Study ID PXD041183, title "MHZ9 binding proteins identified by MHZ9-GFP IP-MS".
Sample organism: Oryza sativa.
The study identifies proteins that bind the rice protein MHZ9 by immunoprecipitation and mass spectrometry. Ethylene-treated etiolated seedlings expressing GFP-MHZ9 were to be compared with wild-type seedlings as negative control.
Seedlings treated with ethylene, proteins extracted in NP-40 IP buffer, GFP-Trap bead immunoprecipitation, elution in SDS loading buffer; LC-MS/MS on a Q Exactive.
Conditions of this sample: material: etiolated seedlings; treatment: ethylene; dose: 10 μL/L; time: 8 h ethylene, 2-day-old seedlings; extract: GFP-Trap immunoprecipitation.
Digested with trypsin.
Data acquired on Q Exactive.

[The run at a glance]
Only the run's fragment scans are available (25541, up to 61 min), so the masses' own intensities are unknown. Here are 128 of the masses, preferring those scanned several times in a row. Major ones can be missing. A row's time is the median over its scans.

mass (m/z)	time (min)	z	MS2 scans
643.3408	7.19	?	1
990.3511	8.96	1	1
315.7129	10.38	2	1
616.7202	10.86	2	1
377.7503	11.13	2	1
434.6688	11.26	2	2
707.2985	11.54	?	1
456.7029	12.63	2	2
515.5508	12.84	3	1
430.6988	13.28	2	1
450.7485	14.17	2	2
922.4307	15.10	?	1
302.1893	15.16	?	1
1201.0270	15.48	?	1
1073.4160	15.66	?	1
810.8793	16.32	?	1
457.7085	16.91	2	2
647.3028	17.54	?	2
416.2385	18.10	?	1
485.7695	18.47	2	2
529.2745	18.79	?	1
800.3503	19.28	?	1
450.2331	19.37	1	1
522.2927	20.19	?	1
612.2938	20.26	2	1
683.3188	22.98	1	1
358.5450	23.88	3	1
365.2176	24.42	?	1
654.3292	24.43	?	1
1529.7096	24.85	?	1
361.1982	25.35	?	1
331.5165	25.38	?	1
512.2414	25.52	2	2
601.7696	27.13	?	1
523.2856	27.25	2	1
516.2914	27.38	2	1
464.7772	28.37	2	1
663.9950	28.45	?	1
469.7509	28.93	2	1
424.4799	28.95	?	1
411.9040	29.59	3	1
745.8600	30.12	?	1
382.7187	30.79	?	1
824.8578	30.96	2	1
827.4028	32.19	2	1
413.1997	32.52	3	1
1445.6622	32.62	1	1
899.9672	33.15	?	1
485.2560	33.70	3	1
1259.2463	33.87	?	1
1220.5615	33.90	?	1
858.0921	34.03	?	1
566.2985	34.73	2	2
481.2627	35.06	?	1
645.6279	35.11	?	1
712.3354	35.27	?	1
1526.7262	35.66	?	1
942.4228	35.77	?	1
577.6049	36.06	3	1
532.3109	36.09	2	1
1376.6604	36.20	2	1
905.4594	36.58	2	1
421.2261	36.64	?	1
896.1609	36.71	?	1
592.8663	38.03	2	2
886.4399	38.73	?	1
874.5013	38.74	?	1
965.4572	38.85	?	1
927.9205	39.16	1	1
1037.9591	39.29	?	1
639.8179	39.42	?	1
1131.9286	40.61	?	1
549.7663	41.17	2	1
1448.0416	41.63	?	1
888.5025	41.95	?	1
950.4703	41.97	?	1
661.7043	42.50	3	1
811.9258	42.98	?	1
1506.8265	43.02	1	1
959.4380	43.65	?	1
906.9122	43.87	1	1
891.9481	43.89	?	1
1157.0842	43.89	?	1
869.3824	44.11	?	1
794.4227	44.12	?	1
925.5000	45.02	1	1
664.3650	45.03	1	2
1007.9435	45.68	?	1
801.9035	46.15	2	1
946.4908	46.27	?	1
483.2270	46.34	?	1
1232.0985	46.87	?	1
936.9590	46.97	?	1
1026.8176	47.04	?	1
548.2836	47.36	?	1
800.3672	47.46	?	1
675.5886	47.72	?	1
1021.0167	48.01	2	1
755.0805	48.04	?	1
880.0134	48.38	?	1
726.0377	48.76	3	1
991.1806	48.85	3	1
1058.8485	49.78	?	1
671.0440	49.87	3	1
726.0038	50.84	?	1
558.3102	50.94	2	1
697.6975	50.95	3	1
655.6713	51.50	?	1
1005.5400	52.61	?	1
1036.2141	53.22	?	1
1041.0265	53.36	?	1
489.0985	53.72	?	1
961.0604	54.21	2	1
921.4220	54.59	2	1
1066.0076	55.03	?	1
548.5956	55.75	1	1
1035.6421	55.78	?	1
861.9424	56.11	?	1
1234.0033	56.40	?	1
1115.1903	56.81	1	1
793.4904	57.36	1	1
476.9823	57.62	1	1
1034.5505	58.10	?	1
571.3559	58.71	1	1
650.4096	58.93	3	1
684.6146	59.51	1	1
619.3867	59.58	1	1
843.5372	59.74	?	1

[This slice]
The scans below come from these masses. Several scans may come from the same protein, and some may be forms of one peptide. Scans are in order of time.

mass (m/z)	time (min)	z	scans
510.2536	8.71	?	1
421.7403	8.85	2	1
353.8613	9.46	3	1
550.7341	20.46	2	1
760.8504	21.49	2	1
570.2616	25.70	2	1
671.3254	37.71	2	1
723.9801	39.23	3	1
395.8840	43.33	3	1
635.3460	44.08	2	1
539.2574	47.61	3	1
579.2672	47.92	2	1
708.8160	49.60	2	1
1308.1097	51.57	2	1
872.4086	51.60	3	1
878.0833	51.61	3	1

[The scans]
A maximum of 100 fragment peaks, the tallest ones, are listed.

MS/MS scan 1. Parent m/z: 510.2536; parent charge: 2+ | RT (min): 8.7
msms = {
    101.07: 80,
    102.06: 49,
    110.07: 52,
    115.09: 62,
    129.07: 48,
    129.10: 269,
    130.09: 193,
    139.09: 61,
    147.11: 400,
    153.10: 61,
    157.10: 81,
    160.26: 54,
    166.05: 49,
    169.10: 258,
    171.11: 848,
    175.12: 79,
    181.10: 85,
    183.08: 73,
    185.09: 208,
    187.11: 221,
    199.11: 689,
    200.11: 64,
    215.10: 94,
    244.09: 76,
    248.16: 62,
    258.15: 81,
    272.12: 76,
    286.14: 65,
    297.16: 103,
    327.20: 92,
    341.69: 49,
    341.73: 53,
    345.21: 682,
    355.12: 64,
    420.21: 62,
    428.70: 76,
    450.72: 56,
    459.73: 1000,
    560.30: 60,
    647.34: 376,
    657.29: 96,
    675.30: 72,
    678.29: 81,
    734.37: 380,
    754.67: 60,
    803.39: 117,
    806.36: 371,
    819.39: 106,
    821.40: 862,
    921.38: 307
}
ID: TPSSSSGAPTK
Estimated confidence: 99%
Other contenders: none close
Source protein: Os09g0446000 protein (Os09g0446000, Q0J1E5)
Fragment assignments: 101.07 internal GA-CO, 129.07 internal GA, 129.10 y1-H2O, 130.09 y1-NH3, 147.11 y1, 157.10 internal PS-CO, 169.10 internal AP, 171.11 a2, 181.10 b2-H2O, 185.09 internal PS, 199.11 b2, 248.16 y2, 258.15 a3, 286.14 b3, 327.20 y3-H2O, 345.21 y3, 450.72 y10-H2O^2+, 459.73 y10^2+, 560.30 y6, 647.34 y7, 657.29 b8-H2O, 675.30 b8, 734.37 y8, 803.39 y9-H2O, 821.40 y9
Likely co-fragmented peptide: VDGAEESGEK (2+, m/z 510.73): 215.10 b2, 272.12 b3, 420.21 y4, 678.29 y6, 806.36 y8, 921.38 y9

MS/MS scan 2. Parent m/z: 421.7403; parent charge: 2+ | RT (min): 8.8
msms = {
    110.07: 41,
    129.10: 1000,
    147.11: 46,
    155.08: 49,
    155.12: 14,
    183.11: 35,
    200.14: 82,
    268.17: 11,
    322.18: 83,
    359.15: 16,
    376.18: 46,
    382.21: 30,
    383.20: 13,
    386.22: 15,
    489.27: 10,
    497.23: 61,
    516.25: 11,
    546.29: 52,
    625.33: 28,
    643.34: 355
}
ID: AKPGLNDK
Estimated confidence: 98%
Other contenders: none close
Source protein: Expansin-B6 (EXPB6, Q7XCA7) (or a close relative)
Fragment assignments: 129.10 y1-H2O, 147.11 y1, 183.11 b2-NH3, 200.14 b2, 268.17 internal PGL, 322.18 y6^2+, 359.15 y3-NH3, 376.18 y3, 382.21 internal PGLN, 386.22 y7^2+, 489.27 y4, 497.23 internal PGLND, 546.29 y5, 625.33 y6-H2O, 643.34 y6

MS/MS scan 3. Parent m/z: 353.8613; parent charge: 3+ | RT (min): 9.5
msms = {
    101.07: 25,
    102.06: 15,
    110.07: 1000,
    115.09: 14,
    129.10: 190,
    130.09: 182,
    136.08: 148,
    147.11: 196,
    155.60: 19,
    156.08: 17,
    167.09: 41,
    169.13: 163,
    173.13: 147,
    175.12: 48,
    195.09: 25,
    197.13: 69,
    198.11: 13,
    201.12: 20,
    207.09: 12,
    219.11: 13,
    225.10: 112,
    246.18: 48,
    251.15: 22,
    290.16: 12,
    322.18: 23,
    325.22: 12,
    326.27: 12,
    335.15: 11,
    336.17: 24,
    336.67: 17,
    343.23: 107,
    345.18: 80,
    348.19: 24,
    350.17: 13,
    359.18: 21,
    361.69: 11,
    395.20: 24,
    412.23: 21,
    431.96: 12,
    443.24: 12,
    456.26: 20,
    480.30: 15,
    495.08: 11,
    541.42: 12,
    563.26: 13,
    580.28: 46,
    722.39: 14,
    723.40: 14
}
ID: HSLGQGHPVK
Estimated confidence: 99%
Other contenders: none close
Source protein: Ricin B-like lectin R40C1 (R40C1, Q10M12)
Fragment assignments: 101.07 Imm-Q, 110.07 Imm-H, 129.10 y1-H2O, 130.09 y1-NH3, 147.11 y1, 167.09 internal GH-CO, 169.13 internal PV-CO, 173.13 internal SL-CO, 195.09 internal GH, 197.13 internal PV, 198.11 b4^2+, 201.12 internal SL, 207.09 b2-H2O, 225.10 b2, 246.18 y2, 325.22 y3-H2O, 343.23 y3, 348.19 prec-NH3^3+, 350.17 b7-H2O^2+, 359.18 b7^2+, 395.20 b4, 480.30 y4, 580.28 b6, 722.39 y7

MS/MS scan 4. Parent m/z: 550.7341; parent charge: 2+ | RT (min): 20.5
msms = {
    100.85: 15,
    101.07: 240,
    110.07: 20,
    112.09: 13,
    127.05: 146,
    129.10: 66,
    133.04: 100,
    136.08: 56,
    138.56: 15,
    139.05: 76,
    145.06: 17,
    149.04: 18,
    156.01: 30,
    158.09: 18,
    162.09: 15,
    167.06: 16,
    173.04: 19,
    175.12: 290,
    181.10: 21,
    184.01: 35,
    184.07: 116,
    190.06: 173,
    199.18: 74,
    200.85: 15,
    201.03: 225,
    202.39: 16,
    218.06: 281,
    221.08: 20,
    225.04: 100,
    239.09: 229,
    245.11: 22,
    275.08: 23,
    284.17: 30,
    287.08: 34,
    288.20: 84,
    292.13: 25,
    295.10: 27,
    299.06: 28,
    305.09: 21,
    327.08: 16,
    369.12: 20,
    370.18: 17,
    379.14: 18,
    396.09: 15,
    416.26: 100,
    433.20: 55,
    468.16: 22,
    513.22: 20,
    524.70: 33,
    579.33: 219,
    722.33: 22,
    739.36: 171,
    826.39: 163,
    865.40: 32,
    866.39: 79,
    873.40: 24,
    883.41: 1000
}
ID: GC(+57.02)GSC(+57.02)YQIR
Estimated confidence: 99%
Other contenders: none close
Source protein: Expansin-B6 (EXPB6, Q7XCA7) (or a close relative)
Fragment assignments: 101.07 Imm-Q, 112.09 Imm-R-NH3, 127.05 internal GS-H2O, 133.04 Imm-C(cam), 136.08 Imm-Y, 145.06 internal GS, 158.09 y1-NH3, 175.12 y1, 190.06 a2, 218.06 b2, 275.08 b3, 288.20 y2, 292.13 internal YQ, 370.18 y5^2+, 416.26 y3, 433.20 y7-H2O^2+, 513.22 y8-H2O^2+, 579.33 y4, 722.33 y5-NH3, 739.36 y5, 826.39 y6, 865.40 y7-H2O, 866.39 y7-NH3, 883.41 y7

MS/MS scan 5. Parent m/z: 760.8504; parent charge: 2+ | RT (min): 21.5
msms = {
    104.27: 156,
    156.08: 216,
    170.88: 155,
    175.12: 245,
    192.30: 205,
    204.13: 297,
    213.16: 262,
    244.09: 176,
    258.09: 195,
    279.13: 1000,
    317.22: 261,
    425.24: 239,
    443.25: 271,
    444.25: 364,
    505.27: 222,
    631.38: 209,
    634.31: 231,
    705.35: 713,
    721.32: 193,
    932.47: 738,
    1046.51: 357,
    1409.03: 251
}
ID: GSGSDANGGLAEATASR
Estimated confidence: 90%
Other contenders: none close
Source protein: Protein arginine N-methyltransferase 1 (PRMT1, Q0J2C6)
Fragment assignments: 175.12 y1, 505.27 y5, 634.31 y6, 705.35 y7, 932.47 y10, 1046.51 y11

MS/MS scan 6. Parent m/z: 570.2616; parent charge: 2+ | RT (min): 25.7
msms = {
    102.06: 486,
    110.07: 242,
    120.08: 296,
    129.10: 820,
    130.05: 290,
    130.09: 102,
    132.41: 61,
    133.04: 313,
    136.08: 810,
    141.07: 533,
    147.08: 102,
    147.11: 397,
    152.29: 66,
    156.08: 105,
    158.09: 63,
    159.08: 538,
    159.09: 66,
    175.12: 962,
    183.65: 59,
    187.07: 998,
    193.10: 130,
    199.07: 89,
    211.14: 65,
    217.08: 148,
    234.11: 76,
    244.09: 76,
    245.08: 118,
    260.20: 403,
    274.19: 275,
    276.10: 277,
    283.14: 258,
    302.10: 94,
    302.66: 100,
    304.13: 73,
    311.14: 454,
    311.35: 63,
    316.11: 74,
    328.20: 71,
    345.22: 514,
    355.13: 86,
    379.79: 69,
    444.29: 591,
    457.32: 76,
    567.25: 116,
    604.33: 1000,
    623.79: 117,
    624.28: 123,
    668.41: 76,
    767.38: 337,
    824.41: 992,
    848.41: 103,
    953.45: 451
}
ID: ADEGYC(+57.02)VAVR
Estimated confidence: 99%
Other contenders: none close
Source protein: Ricin B-like lectin R40C1 (R40C1, Q10M12)
Fragment assignments: 102.06 Imm-E, 133.04 Imm-C(cam), 136.08 Imm-Y, 158.09 y1-NH3, 159.08 a2, 175.12 y1, 187.07 b2, 217.08 internal DE-CO, 245.08 internal DE, 274.19 y2, 302.10 internal DEG, 302.66 y5^2+, 316.11 b3, 328.20 y3-NH3, 345.22 y3, 355.13 b4-H2O, 444.29 y4, 604.33 y5, 767.38 y6, 824.41 y7, 953.45 y8

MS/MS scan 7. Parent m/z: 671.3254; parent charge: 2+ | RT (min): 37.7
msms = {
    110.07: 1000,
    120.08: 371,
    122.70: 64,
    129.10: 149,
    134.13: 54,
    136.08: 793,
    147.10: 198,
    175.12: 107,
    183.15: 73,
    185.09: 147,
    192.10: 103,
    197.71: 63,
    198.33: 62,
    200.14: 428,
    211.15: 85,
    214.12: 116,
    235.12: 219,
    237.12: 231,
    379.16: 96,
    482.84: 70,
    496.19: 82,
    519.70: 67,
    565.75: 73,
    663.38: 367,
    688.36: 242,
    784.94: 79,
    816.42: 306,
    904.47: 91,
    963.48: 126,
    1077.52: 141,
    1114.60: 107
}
ID: YTNFQVDEIGR
Estimated confidence: 99%
Other contenders: none close
Source protein: ATP synthase subunit alpha, mitochondrial (ATPA, P0C522)
Fragment assignments: 120.08 Imm-F, 136.08 Imm-Y, 175.12 y1, 237.12 a2, 379.16 b3, 688.36 y6, 816.42 y7, 963.48 y8, 1077.52 y9

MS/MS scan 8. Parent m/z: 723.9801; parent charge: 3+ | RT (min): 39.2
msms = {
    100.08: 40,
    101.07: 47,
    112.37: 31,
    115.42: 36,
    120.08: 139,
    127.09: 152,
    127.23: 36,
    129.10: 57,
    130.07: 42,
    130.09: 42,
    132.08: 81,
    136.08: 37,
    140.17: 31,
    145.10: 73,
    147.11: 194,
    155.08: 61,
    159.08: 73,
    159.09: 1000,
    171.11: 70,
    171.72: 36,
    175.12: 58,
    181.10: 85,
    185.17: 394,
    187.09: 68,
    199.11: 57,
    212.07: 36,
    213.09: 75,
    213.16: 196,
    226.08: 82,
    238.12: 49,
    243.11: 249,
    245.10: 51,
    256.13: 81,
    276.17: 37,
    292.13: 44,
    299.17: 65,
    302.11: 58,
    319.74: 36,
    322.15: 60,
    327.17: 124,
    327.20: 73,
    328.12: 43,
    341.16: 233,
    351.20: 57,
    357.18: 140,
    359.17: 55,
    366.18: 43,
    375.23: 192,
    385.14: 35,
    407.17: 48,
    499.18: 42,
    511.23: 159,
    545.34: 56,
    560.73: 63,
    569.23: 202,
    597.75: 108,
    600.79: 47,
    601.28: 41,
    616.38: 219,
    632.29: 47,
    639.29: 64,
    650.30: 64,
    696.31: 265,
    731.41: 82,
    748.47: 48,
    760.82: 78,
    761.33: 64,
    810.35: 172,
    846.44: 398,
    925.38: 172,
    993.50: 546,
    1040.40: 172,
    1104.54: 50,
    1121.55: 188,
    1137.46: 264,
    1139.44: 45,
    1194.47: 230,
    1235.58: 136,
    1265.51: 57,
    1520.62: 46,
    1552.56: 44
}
ID: ATWYGAPTGAGPDDNGGAC(+57.02)GFK
Estimated confidence: 99%
Other contenders: none close
Source protein: Expansin-B6 (EXPB6, Q7XCA7)
Fragment assignments: 120.08 Imm-F, 129.10 y1-H2O, 130.09 y1-NH3, 136.08 Imm-Y, 145.10 a2, 147.11 y1, 155.08 b2-H2O, 159.09 Imm-W, 171.11 internal PT-CO, 181.10 internal PT-H2O, 199.11 internal PT, 213.09 internal PD, 238.12 internal PTG-H2O, 256.13 internal PTG, 292.13 internal YGA, 327.17 internal GAPT, 341.16 b3-H2O, 351.20 y3, 359.17 b3, 407.17 internal WYG, 499.18 internal PDDNG, 511.23 y4, 560.73 y11-NH3^2+, 569.23 y11^2+, 597.75 y12^2+, 632.29 b6-H2O, 639.29 y6, 650.30 b6, 696.31 y7, 760.82 y16^2+, 810.35 y8, 925.38 y9, 1040.40 y10, 1137.46 y11, 1194.47 y12, 1265.51 y13, 1520.62 y16

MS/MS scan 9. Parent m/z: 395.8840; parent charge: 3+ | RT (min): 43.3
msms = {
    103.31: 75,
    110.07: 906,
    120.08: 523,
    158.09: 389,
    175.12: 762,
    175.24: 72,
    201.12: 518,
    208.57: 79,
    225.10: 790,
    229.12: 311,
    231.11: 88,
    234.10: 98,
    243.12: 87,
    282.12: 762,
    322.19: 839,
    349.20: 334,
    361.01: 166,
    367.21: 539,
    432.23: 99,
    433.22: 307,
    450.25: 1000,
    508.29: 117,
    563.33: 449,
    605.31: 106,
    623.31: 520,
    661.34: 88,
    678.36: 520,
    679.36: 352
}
ID: HSGIIDIQFR
Estimated confidence: 99%
Other contenders: none close
Source protein: Expansin-B6 (EXPB6, Q7XCA7)
Fragment assignments: 110.07 Imm-H, 120.08 Imm-F, 158.09 y1-NH3, 175.12 y1, 201.12 internal ID-CO, 225.10 b2, 229.12 internal ID, 282.12 b3, 322.19 y2, 432.23 y3-H2O, 433.22 y3-NH3, 450.25 y3, 508.29 b5, 563.33 y4, 605.31 b6-H2O, 623.31 b6, 661.34 y5-NH3, 678.36 y5

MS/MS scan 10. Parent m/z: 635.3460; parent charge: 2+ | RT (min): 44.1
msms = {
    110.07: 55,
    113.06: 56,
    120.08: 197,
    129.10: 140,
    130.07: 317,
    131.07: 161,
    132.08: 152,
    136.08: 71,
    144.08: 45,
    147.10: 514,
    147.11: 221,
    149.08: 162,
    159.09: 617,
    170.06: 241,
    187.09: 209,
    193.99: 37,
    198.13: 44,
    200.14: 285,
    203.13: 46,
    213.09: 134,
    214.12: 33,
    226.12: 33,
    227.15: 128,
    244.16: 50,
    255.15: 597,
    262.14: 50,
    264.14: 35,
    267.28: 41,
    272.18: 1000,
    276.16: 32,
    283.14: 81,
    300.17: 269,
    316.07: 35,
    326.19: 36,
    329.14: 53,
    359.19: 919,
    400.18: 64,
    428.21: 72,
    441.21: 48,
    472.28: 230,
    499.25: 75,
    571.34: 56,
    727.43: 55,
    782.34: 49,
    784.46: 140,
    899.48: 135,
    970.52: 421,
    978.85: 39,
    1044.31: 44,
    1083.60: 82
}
ID: WLADGGVVLPDK
Estimated confidence: 99%
Other contenders: none close
Source protein: Protein arginine N-methyltransferase 1 (PRMT1, Q0J2C6)
Fragment assignments: 129.10 y1-H2O, 147.11 y1, 159.09 Imm-W, 213.09 internal PD, 214.12 internal GGV, 262.14 y2, 272.18 a2, 300.17 b2, 329.14 internal DGGV, 359.19 y3, 472.28 y4, 571.34 y5, 727.43 y7, 784.46 y8, 899.48 y9, 970.52 y10, 1083.60 y11

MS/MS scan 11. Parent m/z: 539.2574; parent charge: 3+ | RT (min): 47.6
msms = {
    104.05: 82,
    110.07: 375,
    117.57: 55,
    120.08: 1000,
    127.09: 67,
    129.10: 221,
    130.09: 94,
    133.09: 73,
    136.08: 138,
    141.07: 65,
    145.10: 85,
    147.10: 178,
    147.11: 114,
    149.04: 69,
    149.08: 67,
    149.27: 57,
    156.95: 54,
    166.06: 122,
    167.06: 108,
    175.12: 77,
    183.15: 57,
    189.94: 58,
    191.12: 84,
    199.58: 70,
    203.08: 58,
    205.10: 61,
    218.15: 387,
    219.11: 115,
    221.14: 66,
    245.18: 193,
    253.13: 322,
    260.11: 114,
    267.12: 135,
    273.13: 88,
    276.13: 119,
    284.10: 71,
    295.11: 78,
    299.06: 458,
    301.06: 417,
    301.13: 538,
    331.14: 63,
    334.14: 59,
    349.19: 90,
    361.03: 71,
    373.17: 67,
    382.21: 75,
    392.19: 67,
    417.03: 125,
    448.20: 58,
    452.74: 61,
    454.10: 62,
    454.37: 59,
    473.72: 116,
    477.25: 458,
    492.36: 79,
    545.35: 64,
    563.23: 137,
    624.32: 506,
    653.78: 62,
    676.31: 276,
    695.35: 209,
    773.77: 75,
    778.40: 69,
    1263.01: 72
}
ID: YHFDLSGTAFGAMAK
Estimated confidence: 99%
Other contenders: none close
Source protein: Expansin-B6 (EXPB6, Q7XCA7) (or a close relative)
Fragment assignments: 104.05 Imm-M, 110.07 Imm-H, 120.08 Imm-F, 129.10 y1-H2O, 130.09 y1-NH3, 136.08 Imm-Y, 147.11 y1, 191.12 internal AF-CO, 203.08 internal AM, 205.10 internal FG, 218.15 y2, 219.11 internal AF, 260.11 internal GAM, 273.13 a2, 276.13 internal AFG, 301.13 b2, 331.14 internal GAMA, 349.19 y3, 373.17 b6-H2O^2+, 448.20 b3, 477.25 y5, 563.23 b4, 624.32 y6, 676.31 b5, 695.35 y7, 778.40 y8-H2O

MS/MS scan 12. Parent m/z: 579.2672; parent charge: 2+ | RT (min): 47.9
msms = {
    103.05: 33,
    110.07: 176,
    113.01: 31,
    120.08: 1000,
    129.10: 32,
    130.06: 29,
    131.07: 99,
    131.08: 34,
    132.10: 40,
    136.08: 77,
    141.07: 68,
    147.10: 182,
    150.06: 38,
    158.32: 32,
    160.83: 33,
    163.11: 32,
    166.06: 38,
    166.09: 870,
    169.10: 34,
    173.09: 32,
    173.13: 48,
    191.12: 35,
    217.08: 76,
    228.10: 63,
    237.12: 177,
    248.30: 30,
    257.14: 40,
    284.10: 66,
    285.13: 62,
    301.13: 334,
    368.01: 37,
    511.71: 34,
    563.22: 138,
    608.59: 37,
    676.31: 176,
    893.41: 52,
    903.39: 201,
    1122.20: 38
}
Compared with scan 11, this peptide measures about 458.23 Da lighter. The peaks in common include scan 11's b2, b4 and b5. Moved by the same mass: that scan's y6 to 166.09 (y1 here), y7 to 237.12 (y2 here).
ID: YHFDLSGTAF
Estimated confidence: 99%
Other contenders: none close
Source protein: Expansin-B6 (EXPB6, Q7XCA7) (or a close relative)
Fragment assignments: 110.07 Imm-H, 120.08 Imm-F, 136.08 Imm-Y, 166.09 y1, 173.09 internal TA, 237.12 y2, 257.14 internal HF-CO, 285.13 internal HF, 301.13 b2, 563.22 b4, 676.31 b5, 903.39 b8-H2O

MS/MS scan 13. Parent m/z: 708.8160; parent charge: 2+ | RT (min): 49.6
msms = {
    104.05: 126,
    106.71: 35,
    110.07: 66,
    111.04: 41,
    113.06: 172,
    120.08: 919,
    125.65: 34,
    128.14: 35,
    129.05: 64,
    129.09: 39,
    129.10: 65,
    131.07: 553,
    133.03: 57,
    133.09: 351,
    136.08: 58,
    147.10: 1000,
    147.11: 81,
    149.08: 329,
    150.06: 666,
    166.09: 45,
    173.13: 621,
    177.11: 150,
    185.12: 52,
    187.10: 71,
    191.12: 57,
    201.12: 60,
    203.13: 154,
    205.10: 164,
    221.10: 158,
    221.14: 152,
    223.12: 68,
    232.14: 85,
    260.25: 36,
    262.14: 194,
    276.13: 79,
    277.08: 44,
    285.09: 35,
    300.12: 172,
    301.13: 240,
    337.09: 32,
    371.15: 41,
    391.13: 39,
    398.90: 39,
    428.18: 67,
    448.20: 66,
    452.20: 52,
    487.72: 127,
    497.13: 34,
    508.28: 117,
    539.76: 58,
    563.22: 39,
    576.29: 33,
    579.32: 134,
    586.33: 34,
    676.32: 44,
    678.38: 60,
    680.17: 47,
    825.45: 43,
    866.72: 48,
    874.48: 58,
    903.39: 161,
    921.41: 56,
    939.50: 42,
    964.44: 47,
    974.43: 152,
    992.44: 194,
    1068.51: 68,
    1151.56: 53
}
Against scan 11, this peptide measures about 199.13 Da lighter. The peaks in common include scan 11's b2, b3, b4 and b5. Shifted by that mass: scan 11's y3 to 150.06 (y1 here).
ID: YHFDLSGTAFGAM
Estimated confidence: 99%
Other contenders: none close
Source protein: Expansin-B6 (EXPB6, Q7XCA7) (or a close relative)
Fragment assignments: 104.05 Imm-M, 110.07 Imm-H, 120.08 Imm-F, 136.08 Imm-Y, 150.06 y1, 221.10 y2, 276.13 internal AFG, 301.13 b2, 448.20 b3, 452.20 b8-H2O^2+, 487.72 b9-H2O^2+, 563.22 b4, 676.32 b5, 903.39 b8-H2O, 921.41 b8, 974.43 b9-H2O, 992.44 b9

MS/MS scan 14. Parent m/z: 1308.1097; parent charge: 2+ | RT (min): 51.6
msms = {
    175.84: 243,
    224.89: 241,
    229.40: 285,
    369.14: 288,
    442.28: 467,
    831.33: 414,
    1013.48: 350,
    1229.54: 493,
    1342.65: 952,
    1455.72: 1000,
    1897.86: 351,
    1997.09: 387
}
ID: DPSC(+57.02)SGNIETVIITDMNYYPVAR
Estimated confidence: 60%
Other contenders: none close
Source protein: Expansin-B6 (EXPB6, Q7XCA7), if the peptide is right
Fragment assignments: 442.28 y4, 831.33 b8, 1013.48 y8, 1229.54 y10, 1342.65 y11, 1455.72 y12

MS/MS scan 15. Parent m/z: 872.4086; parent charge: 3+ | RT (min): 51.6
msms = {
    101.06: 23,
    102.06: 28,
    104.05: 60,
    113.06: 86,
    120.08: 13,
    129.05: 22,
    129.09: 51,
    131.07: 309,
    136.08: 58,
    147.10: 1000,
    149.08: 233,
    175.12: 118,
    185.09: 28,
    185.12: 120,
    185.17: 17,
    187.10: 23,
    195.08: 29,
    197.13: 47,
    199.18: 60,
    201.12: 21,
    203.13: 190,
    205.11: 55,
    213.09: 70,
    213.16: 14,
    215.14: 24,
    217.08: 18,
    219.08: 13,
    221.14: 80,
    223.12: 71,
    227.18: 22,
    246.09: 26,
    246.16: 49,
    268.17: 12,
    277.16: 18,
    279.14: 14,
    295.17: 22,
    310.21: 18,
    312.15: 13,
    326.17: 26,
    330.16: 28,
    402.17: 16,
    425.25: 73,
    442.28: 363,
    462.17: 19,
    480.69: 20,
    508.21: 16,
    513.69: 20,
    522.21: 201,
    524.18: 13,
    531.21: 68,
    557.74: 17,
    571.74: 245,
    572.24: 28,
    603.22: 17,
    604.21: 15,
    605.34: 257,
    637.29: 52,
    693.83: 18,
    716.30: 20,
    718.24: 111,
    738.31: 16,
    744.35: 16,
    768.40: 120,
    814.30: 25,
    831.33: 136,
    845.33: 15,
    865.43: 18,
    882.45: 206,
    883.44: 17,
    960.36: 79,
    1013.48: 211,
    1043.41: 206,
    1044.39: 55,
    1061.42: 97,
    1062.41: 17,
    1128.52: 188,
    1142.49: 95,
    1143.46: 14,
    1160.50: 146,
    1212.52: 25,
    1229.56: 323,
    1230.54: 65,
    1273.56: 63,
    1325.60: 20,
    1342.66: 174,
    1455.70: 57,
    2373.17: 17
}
ID: DPSC(+57.02)SGNIETVIITDMNYYPVAR
Estimated confidence: 98%
Other contenders: none close
Source protein: Expansin-B6 (EXPB6, Q7XCA7)
Fragment assignments: 102.06 Imm-E, 104.05 Imm-M, 136.08 Imm-Y, 175.12 y1, 185.09 a2, 185.17 internal VI-CO, 195.08 b2-H2O, 197.13 internal PV, 199.18 internal II-CO, 201.12 internal TV, 213.09 b2, 213.16 internal VI, 215.14 internal IT, 217.08 internal TD, 227.18 internal II, 246.09 internal MN, 246.16 y2, 268.17 internal PVA, 312.15 internal ETV-H2O, 330.16 internal ETV, 425.25 y4-NH3, 442.28 y4, 462.17 internal TDMN, 524.18 internal DMNY, 604.21 b6, 605.34 y5, 718.24 b7, 768.40 y6, 814.30 b8-NH3, 831.33 b8, 882.45 y7, 960.36 b9, 1013.48 y8, 1043.41 b10-H2O, 1044.39 b10-NH3, 1061.42 b10, 1128.52 y9, 1142.49 b11-H2O, 1143.46 b11-NH3, 1160.50 b11, 1212.52 y10-NH3, 1229.56 y10, 1273.56 b12, 1342.66 y11

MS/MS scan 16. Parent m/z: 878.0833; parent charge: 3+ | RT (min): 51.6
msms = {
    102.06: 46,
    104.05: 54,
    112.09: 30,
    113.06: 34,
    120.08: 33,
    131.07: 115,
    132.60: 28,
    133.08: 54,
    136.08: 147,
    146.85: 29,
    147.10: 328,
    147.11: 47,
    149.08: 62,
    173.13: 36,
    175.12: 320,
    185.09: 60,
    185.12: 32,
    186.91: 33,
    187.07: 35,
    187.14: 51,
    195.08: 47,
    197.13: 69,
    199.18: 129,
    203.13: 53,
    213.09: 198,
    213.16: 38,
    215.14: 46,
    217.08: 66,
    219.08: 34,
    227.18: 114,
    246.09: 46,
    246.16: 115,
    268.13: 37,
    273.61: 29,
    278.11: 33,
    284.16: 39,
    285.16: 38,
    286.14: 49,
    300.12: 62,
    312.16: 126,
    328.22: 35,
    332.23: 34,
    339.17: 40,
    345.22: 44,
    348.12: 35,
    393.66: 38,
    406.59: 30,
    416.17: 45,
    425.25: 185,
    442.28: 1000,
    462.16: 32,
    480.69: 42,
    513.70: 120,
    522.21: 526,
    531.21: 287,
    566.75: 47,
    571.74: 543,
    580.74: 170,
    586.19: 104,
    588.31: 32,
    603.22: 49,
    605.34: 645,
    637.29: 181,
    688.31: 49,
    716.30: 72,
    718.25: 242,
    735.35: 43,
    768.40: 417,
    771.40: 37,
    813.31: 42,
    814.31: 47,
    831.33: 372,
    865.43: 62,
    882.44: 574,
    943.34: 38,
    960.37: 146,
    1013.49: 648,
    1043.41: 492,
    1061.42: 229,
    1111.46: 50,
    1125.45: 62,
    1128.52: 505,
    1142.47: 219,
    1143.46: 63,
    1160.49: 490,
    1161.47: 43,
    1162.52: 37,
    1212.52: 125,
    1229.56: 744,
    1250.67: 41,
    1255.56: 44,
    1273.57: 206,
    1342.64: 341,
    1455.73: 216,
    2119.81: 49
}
ID: DPSC(+57.02)SGNIETVIITDM(+15.99)NYYPVAR via the M+1 peak
Estimated confidence: 85%
Other contenders: none close
Source protein: Expansin-B6 (EXPB6, Q7XCA7)
Fragment assignments: 102.06 Imm-E, 104.05 Imm-M, 112.09 Imm-R-NH3, 136.08 Imm-Y, 175.12 y1, 185.09 a2, 187.14 internal IT-CO, 195.08 b2-H2O, 197.13 internal PV, 199.18 internal II-CO, 213.09 b2, 213.16 internal VI, 215.14 internal IT, 217.08 internal TD, 227.18 internal II, 246.16 y2, 278.11 internal NY, 300.12 b3, 345.22 y3, 425.25 y4-NH3, 442.28 y4, 586.19 b6-H2O, 588.31 y5-NH3, 603.22 internal PSC(+57.02)SGN, 605.34 y5, 718.25 b7, 768.40 y6, 814.31 b8-NH3, 831.33 b8, 865.43 y7-NH3, 882.44 y7, 943.34 b9-NH3, 960.37 b9, 1043.41 b10-H2O, 1061.42 b10, 1142.47 b11-H2O, 1143.46 b11-NH3, 1160.49 b11, 1255.56 b12-H2O, 1273.57 b12

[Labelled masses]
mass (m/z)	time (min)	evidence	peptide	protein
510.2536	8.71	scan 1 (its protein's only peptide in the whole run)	TPSSSSGAPTK	Os09g0446000 protein (Q0J1E5) (rests on one peptide)
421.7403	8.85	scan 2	AKPGLNDK	EXPB6 (or a close relative)
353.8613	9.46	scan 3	HSLGQGHPVK	R40C1
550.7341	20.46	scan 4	GC(+57.02)GSC(+57.02)YQIR	EXPB6 (or a close relative)
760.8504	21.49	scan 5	GSGSDANGGLAEATASR	PRMT1
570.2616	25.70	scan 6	ADEGYC(+57.02)VAVR	R40C1
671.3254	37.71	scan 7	YTNFQVDEIGR	ATPA
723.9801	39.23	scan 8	ATWYGAPTGAGPDDNGGAC(+57.02)GFK	EXPB6
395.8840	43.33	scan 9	HSGIIDIQFR	EXPB6
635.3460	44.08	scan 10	WLADGGVVLPDK	PRMT1
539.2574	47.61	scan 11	YHFDLSGTAFGAMAK	EXPB6 (or a close relative)
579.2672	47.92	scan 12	YHFDLSGTAF	EXPB6 (or a close relative)
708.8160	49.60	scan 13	YHFDLSGTAFGAM	EXPB6 (or a close relative)
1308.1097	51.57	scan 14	DPSC(+57.02)SGNIETVIITDMNYYPVAR (uncertain)	EXPB6, if the peptide is right
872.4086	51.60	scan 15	DPSC(+57.02)SGNIETVIITDMNYYPVAR	EXPB6
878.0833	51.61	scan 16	DPSC(+57.02)SGNIETVIITDM(+15.99)NYYPVAR via the M+1 peak	EXPB6

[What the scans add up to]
- Scans 2, 4, 8, 9, 11, 12, 13, 15 and 16: 8 peptides of Expansin-B6 (EXPB6, Q7XCA7). These scans cover residues 49-70, 94-102, 106-149 and 152-161 of its 275 residues. 5 of the peptides could also come from a close relative. Scan 14 may belong here too.
- Scans 3 and 6: 2 peptides of Ricin B-like lectin R40C1 (R40C1, Q10M12). These scans cover residues 37-46 and 96-105 of its 348 residues.
- Scans 5 and 10: 2 peptides of Protein arginine N-methyltransferase 1 (PRMT1, Q0J2C6). These scans cover residues 6-22 and 200-211 of its 387 residues.